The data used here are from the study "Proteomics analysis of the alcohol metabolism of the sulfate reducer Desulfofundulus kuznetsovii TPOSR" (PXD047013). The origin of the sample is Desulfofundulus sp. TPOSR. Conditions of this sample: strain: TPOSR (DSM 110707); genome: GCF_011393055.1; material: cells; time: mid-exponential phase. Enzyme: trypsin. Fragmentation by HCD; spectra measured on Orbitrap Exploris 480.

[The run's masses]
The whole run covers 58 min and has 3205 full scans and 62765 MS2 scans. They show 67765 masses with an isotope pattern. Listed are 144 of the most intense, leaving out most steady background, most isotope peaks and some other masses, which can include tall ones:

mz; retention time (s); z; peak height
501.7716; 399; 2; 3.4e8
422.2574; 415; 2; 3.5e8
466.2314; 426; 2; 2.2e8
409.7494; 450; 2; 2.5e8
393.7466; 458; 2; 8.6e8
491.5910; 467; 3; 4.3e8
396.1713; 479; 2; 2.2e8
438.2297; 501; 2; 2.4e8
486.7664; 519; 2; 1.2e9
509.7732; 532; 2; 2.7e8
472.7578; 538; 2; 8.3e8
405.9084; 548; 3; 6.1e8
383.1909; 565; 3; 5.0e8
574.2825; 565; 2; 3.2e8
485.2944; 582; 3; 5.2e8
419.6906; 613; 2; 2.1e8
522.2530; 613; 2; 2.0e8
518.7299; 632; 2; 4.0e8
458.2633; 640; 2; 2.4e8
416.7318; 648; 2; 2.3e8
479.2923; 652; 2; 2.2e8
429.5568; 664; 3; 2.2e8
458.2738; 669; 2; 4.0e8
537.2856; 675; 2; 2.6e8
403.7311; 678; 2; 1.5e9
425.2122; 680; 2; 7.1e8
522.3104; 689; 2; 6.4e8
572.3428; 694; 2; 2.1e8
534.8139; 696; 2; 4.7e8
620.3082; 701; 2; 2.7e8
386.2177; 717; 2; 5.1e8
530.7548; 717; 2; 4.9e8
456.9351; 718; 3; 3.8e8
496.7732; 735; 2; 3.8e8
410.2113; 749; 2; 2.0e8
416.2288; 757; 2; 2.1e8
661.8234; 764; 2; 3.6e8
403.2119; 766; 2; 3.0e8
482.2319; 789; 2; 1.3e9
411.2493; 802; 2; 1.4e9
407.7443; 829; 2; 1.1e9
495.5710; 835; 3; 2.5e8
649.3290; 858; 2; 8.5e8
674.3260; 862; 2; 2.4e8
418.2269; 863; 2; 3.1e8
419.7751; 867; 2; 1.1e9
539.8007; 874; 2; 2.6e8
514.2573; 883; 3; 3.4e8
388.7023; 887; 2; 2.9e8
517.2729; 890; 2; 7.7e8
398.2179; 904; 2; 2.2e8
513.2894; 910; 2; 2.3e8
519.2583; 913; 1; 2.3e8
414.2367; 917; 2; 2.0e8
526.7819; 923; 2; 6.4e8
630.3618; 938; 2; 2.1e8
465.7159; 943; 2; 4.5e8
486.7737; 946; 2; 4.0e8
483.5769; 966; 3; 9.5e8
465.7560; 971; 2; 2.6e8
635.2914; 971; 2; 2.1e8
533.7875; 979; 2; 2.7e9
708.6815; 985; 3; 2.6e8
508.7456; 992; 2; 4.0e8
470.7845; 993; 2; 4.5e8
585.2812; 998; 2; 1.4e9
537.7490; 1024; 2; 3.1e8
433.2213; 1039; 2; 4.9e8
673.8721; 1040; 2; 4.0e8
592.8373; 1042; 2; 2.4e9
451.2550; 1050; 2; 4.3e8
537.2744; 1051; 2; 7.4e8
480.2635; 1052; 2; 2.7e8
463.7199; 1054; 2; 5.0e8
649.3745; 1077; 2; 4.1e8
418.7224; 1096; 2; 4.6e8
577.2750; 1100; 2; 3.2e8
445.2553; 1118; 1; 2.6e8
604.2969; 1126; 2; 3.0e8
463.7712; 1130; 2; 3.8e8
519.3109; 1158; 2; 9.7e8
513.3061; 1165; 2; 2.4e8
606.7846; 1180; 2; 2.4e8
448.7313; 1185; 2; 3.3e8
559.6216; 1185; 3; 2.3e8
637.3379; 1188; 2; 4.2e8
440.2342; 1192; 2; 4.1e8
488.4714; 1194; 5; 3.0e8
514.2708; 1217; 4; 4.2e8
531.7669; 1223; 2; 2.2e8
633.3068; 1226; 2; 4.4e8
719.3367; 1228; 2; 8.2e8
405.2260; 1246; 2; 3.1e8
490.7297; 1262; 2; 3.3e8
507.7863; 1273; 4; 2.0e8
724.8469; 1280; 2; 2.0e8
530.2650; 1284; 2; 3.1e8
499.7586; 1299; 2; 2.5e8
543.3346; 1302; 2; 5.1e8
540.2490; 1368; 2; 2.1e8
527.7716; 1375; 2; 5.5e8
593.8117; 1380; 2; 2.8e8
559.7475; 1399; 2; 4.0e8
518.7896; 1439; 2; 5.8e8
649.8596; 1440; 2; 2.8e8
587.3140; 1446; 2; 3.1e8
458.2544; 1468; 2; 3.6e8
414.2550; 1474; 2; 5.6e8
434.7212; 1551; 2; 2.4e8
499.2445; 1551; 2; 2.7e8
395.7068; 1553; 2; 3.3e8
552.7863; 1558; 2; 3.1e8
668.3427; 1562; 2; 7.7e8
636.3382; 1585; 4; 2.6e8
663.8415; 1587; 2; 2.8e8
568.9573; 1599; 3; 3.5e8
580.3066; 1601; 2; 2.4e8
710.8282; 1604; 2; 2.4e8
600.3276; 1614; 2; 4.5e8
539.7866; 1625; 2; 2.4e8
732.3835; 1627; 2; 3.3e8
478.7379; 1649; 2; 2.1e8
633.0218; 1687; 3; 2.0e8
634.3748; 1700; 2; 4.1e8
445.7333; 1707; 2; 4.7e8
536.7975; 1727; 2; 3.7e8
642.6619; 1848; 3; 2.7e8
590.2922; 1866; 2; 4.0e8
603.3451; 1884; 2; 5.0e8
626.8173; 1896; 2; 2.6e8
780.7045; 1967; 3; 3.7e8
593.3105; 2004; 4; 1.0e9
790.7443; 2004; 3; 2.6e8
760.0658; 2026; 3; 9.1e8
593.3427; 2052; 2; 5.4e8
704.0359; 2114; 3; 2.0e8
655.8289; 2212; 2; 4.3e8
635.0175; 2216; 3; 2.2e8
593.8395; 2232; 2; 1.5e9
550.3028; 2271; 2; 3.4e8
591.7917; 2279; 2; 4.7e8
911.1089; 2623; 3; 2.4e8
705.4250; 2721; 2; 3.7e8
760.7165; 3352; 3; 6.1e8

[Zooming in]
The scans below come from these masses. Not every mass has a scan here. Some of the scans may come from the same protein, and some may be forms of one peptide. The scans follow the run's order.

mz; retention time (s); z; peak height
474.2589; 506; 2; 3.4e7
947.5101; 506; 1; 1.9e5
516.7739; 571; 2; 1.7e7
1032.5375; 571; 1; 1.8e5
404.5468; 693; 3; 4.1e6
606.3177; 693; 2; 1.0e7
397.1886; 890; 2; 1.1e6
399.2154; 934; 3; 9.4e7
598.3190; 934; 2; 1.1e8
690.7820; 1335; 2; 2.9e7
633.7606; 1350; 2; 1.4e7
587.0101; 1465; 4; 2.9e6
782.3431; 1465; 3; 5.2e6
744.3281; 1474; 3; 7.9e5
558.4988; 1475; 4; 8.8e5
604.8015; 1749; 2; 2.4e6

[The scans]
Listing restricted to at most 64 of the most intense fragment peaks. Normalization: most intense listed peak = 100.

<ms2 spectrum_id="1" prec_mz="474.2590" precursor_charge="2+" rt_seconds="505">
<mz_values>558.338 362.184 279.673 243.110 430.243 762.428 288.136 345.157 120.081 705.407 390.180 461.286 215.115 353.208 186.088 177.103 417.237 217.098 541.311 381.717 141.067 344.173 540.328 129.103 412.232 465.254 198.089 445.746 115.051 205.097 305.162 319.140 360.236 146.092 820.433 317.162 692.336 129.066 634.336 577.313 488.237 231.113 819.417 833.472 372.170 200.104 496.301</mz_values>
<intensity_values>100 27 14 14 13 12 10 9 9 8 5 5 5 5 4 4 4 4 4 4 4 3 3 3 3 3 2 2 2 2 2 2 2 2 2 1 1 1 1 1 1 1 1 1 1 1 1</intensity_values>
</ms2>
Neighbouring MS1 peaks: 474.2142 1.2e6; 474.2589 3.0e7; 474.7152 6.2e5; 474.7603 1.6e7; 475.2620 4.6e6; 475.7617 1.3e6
Peptide candidates: {"GGAGFPTGRK": 0.99}
Source protein: NADH-quinone oxidoreductase subunit F (SAMN02745219_02957, A0A1M6KRM0, Desulfofundulus thermosubterraneus)
Peak identities: y5 = 558.34, a5 = 362.18, y5^2 = 279.67, b4 = 243.11, y7 = 762.43, imm F = 120.08, y6 = 705.41, b5 = 390.18, y4 = 461.29, a4 = 215.12, y6^2 = 353.21, b3 = 186.09, internal GF-CO = 177.10, y8^2 = 417.24, y5-NH3 = 541.31, y7^2 = 381.72, y5-H2O = 540.33, y1-H2O = 129.10, internal PTGR = 412.23, prec-H2O^2 = 465.25, y9^2 = 445.75, b2 = 115.05, internal GF = 205.10, y3 = 360.24, internal GA = 129.07, y8 = 833.47, b5-H2O = 372.17

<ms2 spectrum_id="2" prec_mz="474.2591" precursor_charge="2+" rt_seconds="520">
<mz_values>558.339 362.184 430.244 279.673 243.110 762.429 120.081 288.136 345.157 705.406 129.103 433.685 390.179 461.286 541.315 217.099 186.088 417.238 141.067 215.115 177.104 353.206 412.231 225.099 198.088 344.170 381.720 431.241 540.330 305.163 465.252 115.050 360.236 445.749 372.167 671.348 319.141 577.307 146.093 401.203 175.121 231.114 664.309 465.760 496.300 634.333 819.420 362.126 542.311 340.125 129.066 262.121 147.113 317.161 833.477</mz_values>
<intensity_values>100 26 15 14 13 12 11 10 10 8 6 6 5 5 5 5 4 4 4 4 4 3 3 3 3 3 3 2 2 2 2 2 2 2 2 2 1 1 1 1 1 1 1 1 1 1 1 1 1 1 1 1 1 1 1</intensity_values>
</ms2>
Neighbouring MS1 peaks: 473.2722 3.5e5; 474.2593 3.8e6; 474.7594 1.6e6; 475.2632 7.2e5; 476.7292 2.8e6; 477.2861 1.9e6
The same precursor as scan 1 and at about the same time. The peaks in common include that scan's y5, y5^2, y6, y6^2, y7, y7^2, y8^2 and y9^2.
Peptide candidates: {"GGAGFPTGRK": 0.99}
Source protein: NADH-quinone oxidoreductase subunit F (SAMN02745219_02957, A0A1M6KRM0, Desulfofundulus thermosubterraneus)
Peak identities: y5 = 558.34, a5 = 362.18, y5^2 = 279.67, b4 = 243.11, y7 = 762.43, imm F = 120.08, y6 = 705.41, y1-H2O = 129.10, b5 = 390.18, y4 = 461.29, y5-NH3 = 541.32, b3 = 186.09, y8^2 = 417.24, a4 = 215.12, y6^2 = 353.21, internal PTGR = 412.23, b4-H2O = 225.10, y7^2 = 381.72, y5-H2O = 540.33, prec-H2O^2 = 465.25, b2 = 115.05, y3 = 360.24, y9^2 = 445.75, b5-H2O = 372.17, b9^2 = 401.20, internal GA = 129.07, y1 = 147.11

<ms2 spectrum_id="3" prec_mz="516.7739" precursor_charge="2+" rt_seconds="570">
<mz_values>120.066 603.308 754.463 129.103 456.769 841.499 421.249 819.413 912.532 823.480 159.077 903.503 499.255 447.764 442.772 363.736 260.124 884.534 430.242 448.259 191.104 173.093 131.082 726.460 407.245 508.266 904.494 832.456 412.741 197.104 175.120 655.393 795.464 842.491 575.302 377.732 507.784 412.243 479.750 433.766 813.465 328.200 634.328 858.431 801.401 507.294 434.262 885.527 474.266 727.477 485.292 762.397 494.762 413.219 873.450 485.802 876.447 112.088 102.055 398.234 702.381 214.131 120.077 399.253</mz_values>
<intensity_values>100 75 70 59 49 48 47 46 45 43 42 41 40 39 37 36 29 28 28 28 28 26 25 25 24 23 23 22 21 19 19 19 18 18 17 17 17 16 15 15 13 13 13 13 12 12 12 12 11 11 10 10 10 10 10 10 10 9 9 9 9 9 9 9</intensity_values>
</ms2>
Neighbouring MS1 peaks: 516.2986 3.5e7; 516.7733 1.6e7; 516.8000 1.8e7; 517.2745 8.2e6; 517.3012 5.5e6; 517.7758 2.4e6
Peptide candidates: {"GRGGAGFPTGR": 0.85}
Source protein: NADH-quinone oxidoreductase subunit F (SAMN02745219_02957, A0A1M6KRM0, Desulfofundulus thermosubterraneus)
Peak identities: b7 = 603.31, y9 = 819.41, y4 = 430.24, b5-H2O^2 = 191.10, prec-NH3^2 = 508.27, b2-NH3 = 197.10, y1 = 175.12, y10-NH3^2 = 479.75, y6 = 634.33, b10 = 858.43, b9 = 801.40, y8 = 762.40, y4-NH3 = 413.22, imm R-NH3 = 112.09, b2 = 214.13

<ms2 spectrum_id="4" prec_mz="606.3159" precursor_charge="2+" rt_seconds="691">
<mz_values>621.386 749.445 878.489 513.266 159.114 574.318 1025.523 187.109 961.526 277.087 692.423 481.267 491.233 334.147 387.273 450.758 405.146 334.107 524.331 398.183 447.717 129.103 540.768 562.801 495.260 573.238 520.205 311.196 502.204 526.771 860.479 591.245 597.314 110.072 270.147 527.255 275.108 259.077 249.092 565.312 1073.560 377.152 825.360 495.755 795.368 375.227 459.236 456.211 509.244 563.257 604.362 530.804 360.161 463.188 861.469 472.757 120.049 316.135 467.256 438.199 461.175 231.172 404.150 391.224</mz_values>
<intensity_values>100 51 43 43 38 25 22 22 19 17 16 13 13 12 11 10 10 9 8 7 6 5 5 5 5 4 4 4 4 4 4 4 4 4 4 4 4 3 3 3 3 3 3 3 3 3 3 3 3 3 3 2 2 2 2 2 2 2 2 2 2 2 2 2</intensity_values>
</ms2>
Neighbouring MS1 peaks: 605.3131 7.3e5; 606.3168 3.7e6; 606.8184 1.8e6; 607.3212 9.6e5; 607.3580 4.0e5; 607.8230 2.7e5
Peptide candidates: {"SVM[Oxidation]EGAPHRVL": 0.99}
Source protein: NADH-quinone oxidoreductase subunit F (SAMN02745219_02957, A0A1M6KRM0, Desulfofundulus thermosubterraneus)
Peak identities: y5 = 621.39, y7 = 749.45, y8 = 878.49, y9^2 = 513.27, a2 = 159.11, prec-CH4SO^2 = 574.32, y9 = 1025.52, b2 = 187.11, y9-CH4SO = 961.53, internal M[Oxidation]E = 277.09, y6 = 692.42, y9-CH4SO^2 = 481.27, b9^2 = 491.23, b3 = 334.15, y3 = 387.27, internal M[Oxidation]EGA = 405.15, internal M[Oxidation]EG = 334.11, y4 = 524.33, b10^2 = 540.77, y10^2 = 562.80, b6-H2O = 573.24, b5 = 520.21, y5^2 = 311.20, b5-H2O = 502.20, y8-H2O = 860.48, b6 = 591.25, prec-H2O^2 = 597.31, imm H = 110.07, b3-CH4SO = 270.15, internal M[Oxidation]E-H2O = 259.08, internal M[Oxidation]E-CO = 249.09, b8 = 825.36, y7^2 = 375.23, b5-CH4SO = 456.21, y5-NH3 = 604.36, y10-CH4SO^2 = 530.80, b4 = 463.19, y8-NH3 = 861.47, b3-H2O = 316.14, y2 = 231.17, internal PHR = 391.22

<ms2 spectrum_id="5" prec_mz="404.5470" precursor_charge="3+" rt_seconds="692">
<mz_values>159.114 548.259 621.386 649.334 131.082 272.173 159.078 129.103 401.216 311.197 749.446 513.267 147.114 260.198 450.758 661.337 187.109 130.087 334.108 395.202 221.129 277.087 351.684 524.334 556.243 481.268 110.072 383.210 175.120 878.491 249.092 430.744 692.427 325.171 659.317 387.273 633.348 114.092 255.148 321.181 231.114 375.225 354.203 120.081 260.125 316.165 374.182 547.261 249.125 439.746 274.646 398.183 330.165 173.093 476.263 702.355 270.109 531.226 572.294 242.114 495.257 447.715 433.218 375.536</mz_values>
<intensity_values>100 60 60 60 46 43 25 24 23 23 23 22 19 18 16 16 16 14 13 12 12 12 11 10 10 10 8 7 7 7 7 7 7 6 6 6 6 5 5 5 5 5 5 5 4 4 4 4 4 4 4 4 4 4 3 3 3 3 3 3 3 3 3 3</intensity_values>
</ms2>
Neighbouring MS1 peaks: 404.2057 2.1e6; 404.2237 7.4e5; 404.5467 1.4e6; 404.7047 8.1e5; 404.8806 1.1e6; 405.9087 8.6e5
The same neutral mass as scan 4, at another charge and at about the same time. Shared peaks include scan 4's y4, y5, y5^2, y6, y7, y7^2, y8 and y9^2.
Peptide candidates: {"SVM[Oxidation]EGAPHRVL": 0.99}
Source protein: NADH-quinone oxidoreductase subunit F (SAMN02745219_02957, A0A1M6KRM0, Desulfofundulus thermosubterraneus)
Peak identities: a2 = 159.11, y5 = 621.39, y5^2 = 311.20, y7 = 749.45, y9^2 = 513.27, b2 = 187.11, internal M[Oxidation]EG = 334.11, y4 = 524.33, y9-CH4SO^2 = 481.27, imm H = 110.07, y8 = 878.49, y8-H2O^2 = 430.74, y6 = 692.43, y3 = 387.27, y1-H2O = 114.09, y7^2 = 375.23, y8^2 = 439.75, y10^3 = 375.54

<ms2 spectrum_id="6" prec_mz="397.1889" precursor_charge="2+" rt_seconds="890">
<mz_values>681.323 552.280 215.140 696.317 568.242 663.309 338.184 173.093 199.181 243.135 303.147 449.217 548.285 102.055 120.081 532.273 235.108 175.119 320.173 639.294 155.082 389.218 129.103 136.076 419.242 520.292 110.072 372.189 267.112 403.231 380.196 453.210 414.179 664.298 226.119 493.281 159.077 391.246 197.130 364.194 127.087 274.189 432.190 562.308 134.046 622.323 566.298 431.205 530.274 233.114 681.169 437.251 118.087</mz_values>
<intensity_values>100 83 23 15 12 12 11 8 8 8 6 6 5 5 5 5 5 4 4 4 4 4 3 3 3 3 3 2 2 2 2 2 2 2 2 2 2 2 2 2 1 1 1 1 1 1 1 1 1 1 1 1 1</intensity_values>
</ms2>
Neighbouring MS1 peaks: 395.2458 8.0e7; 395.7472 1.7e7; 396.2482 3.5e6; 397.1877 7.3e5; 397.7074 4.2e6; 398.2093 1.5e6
Peptide candidates: {"PGAFMDR": 0.35}
Source protein: NADH-quinone oxidoreductase subunit F (SAMN02745219_02957, A0A1M6KRM0, Desulfofundulus thermosubterraneus), if the peptide is right
Peak identities: y6 = 696.32, imm F = 120.08, y1 = 175.12, y5 = 639.29, b2 = 155.08, b3 = 226.12, a2 = 127.09

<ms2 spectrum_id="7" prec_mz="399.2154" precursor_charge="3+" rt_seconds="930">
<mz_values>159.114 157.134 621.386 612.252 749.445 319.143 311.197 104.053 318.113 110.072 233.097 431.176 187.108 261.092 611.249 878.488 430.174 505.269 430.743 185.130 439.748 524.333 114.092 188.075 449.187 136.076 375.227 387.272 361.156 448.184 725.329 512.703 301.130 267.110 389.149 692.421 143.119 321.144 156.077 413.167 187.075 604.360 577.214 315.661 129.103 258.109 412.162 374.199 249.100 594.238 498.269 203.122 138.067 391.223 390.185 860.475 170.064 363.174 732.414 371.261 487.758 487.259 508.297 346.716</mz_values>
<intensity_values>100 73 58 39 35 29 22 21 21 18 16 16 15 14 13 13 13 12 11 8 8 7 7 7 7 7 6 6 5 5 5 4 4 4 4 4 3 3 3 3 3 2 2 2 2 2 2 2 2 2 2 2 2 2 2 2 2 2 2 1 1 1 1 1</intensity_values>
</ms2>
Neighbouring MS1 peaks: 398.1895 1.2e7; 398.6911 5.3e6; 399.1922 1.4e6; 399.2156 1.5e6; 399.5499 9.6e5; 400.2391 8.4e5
Against scan 4, the neutral mass is about 15.99 Da lighter. Recurring here: scan 4's y3, y4, y5, y5^2, y6, y7, y7^2 and y8. Moved by the same mass, divided by the ion's charge: scan 4's y9^2 to 505.27.
Peptide candidates: {"SVMEGAPHRVL": 0.99}
Source protein: NADH-quinone oxidoreductase subunit F (SAMN02745219_02957, A0A1M6KRM0, Desulfofundulus thermosubterraneus)
Peak identities: a2 = 159.11, y5 = 621.39, y7 = 749.45, y5^2 = 311.20, imm M = 104.05, internal MEG = 318.11, imm H = 110.07, internal ME-CO = 233.10, b2 = 187.11, internal ME = 261.09, y8 = 878.49, y9^2 = 505.27, y8-H2O^2 = 430.74, y8^2 = 439.75, y4 = 524.33, y1-H2O = 114.09, y7^2 = 375.23, y3 = 387.27, internal MEGA = 389.15, y6 = 692.42, y5-NH3 = 604.36, internal EGA = 258.11, internal PHR = 391.22, y8-H2O = 860.48, y7-NH3 = 732.41, y6^2 = 346.72

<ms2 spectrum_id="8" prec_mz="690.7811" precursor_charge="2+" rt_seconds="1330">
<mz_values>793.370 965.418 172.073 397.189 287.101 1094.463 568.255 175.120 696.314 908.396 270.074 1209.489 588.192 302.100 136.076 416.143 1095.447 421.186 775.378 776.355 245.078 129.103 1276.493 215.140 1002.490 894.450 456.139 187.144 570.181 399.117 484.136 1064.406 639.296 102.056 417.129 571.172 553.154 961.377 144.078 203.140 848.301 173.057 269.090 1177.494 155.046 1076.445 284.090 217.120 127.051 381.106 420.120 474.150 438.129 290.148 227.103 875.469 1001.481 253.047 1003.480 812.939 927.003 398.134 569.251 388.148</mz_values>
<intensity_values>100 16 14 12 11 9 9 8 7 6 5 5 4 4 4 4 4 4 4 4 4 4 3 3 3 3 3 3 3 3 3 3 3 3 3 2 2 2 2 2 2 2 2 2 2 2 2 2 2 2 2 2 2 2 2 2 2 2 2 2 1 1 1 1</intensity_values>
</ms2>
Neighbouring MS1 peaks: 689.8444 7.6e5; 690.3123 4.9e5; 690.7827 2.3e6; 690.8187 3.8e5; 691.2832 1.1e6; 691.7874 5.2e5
Peptide candidates: {"NGDEGDPGAFMDR": 0.99}
Source protein: NADH-quinone oxidoreductase subunit F (SAMN02745219_02957, A0A1M6KRM0, Desulfofundulus thermosubterraneus)
Peak identities: y7 = 793.37, y9 = 965.42, b2 = 172.07, y7^2 = 397.19, b3 = 287.10, y10 = 1094.46, y4 = 568.26, y1 = 175.12, y6 = 696.31, y8 = 908.40, b3-NH3 = 270.07, y11 = 1209.49, b6 = 588.19, internal GDE = 302.10, b4 = 416.14, y3 = 421.19, internal DE = 245.08, b5-NH3 = 456.14, b6-H2O = 570.18, b4-NH3 = 399.12, y5 = 639.30, imm E = 102.06, internal DEGD = 417.13, a2 = 144.08, internal GD = 173.06, b3-H2O = 269.09, b2-NH3 = 155.05, y10-H2O = 1076.45, internal GDE-H2O = 284.09, y2 = 290.15, b4-H2O = 398.13, a4 = 388.15

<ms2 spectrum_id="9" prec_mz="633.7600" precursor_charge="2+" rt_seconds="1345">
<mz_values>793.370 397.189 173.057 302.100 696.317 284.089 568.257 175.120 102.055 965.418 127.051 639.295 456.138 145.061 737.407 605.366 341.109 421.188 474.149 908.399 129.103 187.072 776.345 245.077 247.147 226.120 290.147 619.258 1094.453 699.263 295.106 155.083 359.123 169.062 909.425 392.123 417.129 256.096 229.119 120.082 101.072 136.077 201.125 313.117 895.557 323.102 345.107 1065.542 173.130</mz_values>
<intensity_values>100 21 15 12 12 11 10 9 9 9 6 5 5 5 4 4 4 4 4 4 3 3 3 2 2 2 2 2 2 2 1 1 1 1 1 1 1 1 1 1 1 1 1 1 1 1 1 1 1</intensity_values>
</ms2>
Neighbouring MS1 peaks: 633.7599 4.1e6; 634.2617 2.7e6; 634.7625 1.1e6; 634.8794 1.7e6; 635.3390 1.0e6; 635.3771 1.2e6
Compared with scan 8, this peptide measures about 114.04 Da lighter. The peaks in common include scan 8's y4, y5, y6, y7, y7^2, y8, y9 and y10. Moved by the same mass: that scan's b3 to 173.06 (b2 here), b4 to 302.10 (b3 here), b6 to 474.15 (b5 here).
Peptide candidates: {"GDEGDPGAFMDR": 0.99}
Source protein: NADH-quinone oxidoreductase subunit F (SAMN02745219_02957, A0A1M6KRM0, Desulfofundulus thermosubterraneus)
Peak identities: y7 = 793.37, y7^2 = 397.19, b2 = 173.06, b3 = 302.10, y6 = 696.32, b3-H2O = 284.09, y4 = 568.26, y1 = 175.12, imm E = 102.06, y9 = 965.42, y5 = 639.30, b5-H2O = 456.14, a2 = 145.06, b4-H2O = 341.11, y3 = 421.19, b5 = 474.15, y8 = 908.40, internal EG = 187.07, y7-NH3 = 776.35, internal DE = 245.08, internal PGA = 226.12, y2 = 290.15, internal PGAFMD = 619.26, y10 = 1094.45, b8 = 699.26, internal PG = 155.08, b4 = 359.12, internal EG-H2O = 169.06, internal DEGD = 417.13, imm F = 120.08

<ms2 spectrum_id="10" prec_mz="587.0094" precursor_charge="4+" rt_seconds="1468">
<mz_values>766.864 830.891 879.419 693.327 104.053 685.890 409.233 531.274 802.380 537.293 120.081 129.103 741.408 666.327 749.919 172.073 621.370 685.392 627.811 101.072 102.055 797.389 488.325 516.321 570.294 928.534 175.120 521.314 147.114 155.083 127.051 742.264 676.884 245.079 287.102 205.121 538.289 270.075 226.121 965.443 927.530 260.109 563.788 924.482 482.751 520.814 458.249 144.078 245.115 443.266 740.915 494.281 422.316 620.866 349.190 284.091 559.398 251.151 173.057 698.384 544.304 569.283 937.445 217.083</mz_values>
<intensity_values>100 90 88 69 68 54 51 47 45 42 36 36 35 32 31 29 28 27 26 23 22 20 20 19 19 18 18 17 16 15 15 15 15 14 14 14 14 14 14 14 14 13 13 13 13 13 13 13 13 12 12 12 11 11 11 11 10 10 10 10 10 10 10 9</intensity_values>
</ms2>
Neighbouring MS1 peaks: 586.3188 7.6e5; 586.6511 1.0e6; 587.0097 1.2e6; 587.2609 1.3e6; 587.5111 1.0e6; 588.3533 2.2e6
Compared with scan 8, this peptide measures about 964.46 Da heavier. Shared peaks include that scan's b2, b3 and y1. Moved by the same mass, divided by the ion's charge: scan 8's y7^2 to 879.42 (y16^2 here).
Peptide candidates: {"NGDEGDPGAFMDRSVMEGAPHR": 0.99}
Source protein: NADH-quinone oxidoreductase subunit F (SAMN02745219_02957, A0A1M6KRM0, Desulfofundulus thermosubterraneus)
Peak identities: y13^2 = 766.86, y15^2 = 830.89, y16^2 = 879.42, y12^2 = 693.33, imm M = 104.05, y3 = 409.23, y14^2 = 802.38, y5 = 537.29, imm F = 120.08, b2 = 172.07, y11^2 = 627.81, imm E = 102.06, y10^2 = 570.29, y1 = 175.12, internal PG = 155.08, b8 = 742.26, internal DE = 245.08, b3 = 287.10, y3^2 = 205.12, b3-NH3 = 270.08, internal PGA = 226.12, y18^2 = 965.44, a2 = 144.08, internal GD = 173.06, internal DE-CO = 217.08

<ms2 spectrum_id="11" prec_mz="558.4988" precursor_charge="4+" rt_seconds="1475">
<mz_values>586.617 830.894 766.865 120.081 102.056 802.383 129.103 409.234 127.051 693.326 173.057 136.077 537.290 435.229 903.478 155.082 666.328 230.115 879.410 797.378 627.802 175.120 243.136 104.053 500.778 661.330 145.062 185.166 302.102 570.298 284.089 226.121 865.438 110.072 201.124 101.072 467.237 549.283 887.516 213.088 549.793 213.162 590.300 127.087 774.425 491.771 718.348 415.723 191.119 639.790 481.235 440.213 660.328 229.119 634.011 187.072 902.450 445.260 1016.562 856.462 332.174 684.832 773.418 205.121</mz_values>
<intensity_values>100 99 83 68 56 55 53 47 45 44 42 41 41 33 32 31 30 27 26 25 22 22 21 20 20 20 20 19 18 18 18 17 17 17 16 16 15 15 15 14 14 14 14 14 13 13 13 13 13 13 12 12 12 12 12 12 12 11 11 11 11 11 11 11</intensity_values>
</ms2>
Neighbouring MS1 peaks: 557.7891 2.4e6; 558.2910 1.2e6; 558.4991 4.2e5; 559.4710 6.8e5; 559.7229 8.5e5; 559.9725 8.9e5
Relative to scan 10, the neutral mass is about 114.04 Da lighter. The peaks in common include that scan's y5, y10^2, y11^2, y12^2, y13^2, y14^2, y15^2 and y16^2. Moved by the same mass: that scan's b3 to 173.06 (b2 here).
Peptide candidates: {"GDEGDPGAFMDRSVMEGAPHR": 0.99}
Source protein: NADH-quinone oxidoreductase subunit F (SAMN02745219_02957, A0A1M6KRM0, Desulfofundulus thermosubterraneus)
Peak identities: y16^3 = 586.62, y15^2 = 830.89, y13^2 = 766.87, imm F = 120.08, imm E = 102.06, y14^2 = 802.38, y3 = 409.23, y12^2 = 693.33, b2 = 173.06, y5 = 537.29, internal PG = 155.08, y6 = 666.33, y16^2 = 879.41, y7 = 797.38, y11^2 = 627.80, y1 = 175.12, imm M = 104.05, a2 = 145.06, b3 = 302.10, y10^2 = 570.30, b3-H2O = 284.09, internal PGA = 226.12, imm H = 110.07, internal DP = 213.09, internal PG-CO = 127.09, y8-NH3^2 = 440.21, internal EG = 187.07, y3^2 = 205.12

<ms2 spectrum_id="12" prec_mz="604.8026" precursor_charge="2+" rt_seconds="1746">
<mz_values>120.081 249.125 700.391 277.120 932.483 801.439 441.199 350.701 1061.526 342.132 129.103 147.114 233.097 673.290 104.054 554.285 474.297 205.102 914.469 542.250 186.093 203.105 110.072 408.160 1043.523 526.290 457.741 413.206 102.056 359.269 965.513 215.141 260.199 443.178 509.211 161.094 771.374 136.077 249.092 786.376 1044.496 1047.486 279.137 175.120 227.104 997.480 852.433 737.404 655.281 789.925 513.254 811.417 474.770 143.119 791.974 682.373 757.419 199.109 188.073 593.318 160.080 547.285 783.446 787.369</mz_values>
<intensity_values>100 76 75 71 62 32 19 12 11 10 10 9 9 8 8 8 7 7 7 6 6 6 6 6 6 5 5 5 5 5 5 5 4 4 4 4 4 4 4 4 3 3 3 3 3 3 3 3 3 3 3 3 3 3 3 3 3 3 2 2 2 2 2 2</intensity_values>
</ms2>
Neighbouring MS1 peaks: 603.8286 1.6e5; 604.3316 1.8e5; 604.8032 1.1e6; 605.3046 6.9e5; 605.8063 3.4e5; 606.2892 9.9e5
Peptide candidates: {"FEMTPEDVIK": 0.99}
Source protein: NADH-quinone oxidoreductase subunit F (SAMN02745219_02957, A0A1M6KRM0, Desulfofundulus thermosubterraneus)
Peak identities: imm F = 120.08, a2 = 249.13, y6 = 700.39, b2 = 277.12, y8 = 932.48, y7 = 801.44, internal PEDV = 441.20, y6^2 = 350.70, y9 = 1061.53, internal PED = 342.13, y1-H2O = 129.10, y1 = 147.11, internal MT = 233.10, imm M = 104.05, internal PEDVI = 554.29, y4 = 474.30, internal MT-CO = 205.10, y8-H2O = 914.47, b3 = 408.16, y9-H2O = 1043.52, y8-H2O^2 = 457.74, imm E = 102.06, y3 = 359.27, y2 = 260.20, internal TPED = 443.18, b4 = 509.21, y9-NH3 = 1044.50, internal PE = 227.10, internal TP = 199.11

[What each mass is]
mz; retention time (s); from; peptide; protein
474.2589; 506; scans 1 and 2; GGAGFPTGRK; NADH-quinone oxidoreductase subunit F (A0A1M6KRM0)
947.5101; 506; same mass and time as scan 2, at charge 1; GGAGFPTGRK; NADH-quinone oxidoreductase subunit F (A0A1M6KRM0)
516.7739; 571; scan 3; GRGGAGFPTGR; NADH-quinone oxidoreductase subunit F (A0A1M6KRM0)
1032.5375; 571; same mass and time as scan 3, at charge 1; GRGGAGFPTGR; NADH-quinone oxidoreductase subunit F (A0A1M6KRM0)
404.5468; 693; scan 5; SVM[Oxidation]EGAPHRVL; NADH-quinone oxidoreductase subunit F (A0A1M6KRM0)
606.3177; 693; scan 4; SVM[Oxidation]EGAPHRVL; NADH-quinone oxidoreductase subunit F (A0A1M6KRM0)
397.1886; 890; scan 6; PGAFMDR (only a guess); NADH-quinone oxidoreductase subunit F (A0A1M6KRM0), if the peptide is right
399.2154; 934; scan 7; SVMEGAPHRVL; NADH-quinone oxidoreductase subunit F (A0A1M6KRM0)
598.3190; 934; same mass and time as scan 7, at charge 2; SVMEGAPHRVL; NADH-quinone oxidoreductase subunit F (A0A1M6KRM0)
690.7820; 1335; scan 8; NGDEGDPGAFMDR; NADH-quinone oxidoreductase subunit F (A0A1M6KRM0)
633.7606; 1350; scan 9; GDEGDPGAFMDR; NADH-quinone oxidoreductase subunit F (A0A1M6KRM0)
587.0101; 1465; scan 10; NGDEGDPGAFMDRSVMEGAPHR; NADH-quinone oxidoreductase subunit F (A0A1M6KRM0)
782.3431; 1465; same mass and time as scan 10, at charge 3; NGDEGDPGAFMDRSVMEGAPHR; NADH-quinone oxidoreductase subunit F (A0A1M6KRM0)
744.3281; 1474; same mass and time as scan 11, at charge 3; GDEGDPGAFMDRSVMEGAPHR; NADH-quinone oxidoreductase subunit F (A0A1M6KRM0)
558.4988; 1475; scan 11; GDEGDPGAFMDRSVMEGAPHR; NADH-quinone oxidoreductase subunit F (A0A1M6KRM0)
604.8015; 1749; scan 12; FEMTPEDVIK; NADH-quinone oxidoreductase subunit F (A0A1M6KRM0)

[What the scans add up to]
- Scans 1, 2, 3, 4, 5, 7, 8, 9, 10, 11 and 12: 8 peptides of NADH-quinone oxidoreductase subunit F (SAMN02745219_02957, A0A1M6KRM0, Desulfofundulus thermosubterraneus). These scans cover residues 177-186, 195-206 and 223-246 of its 626 residues. Scan 6 may belong here too.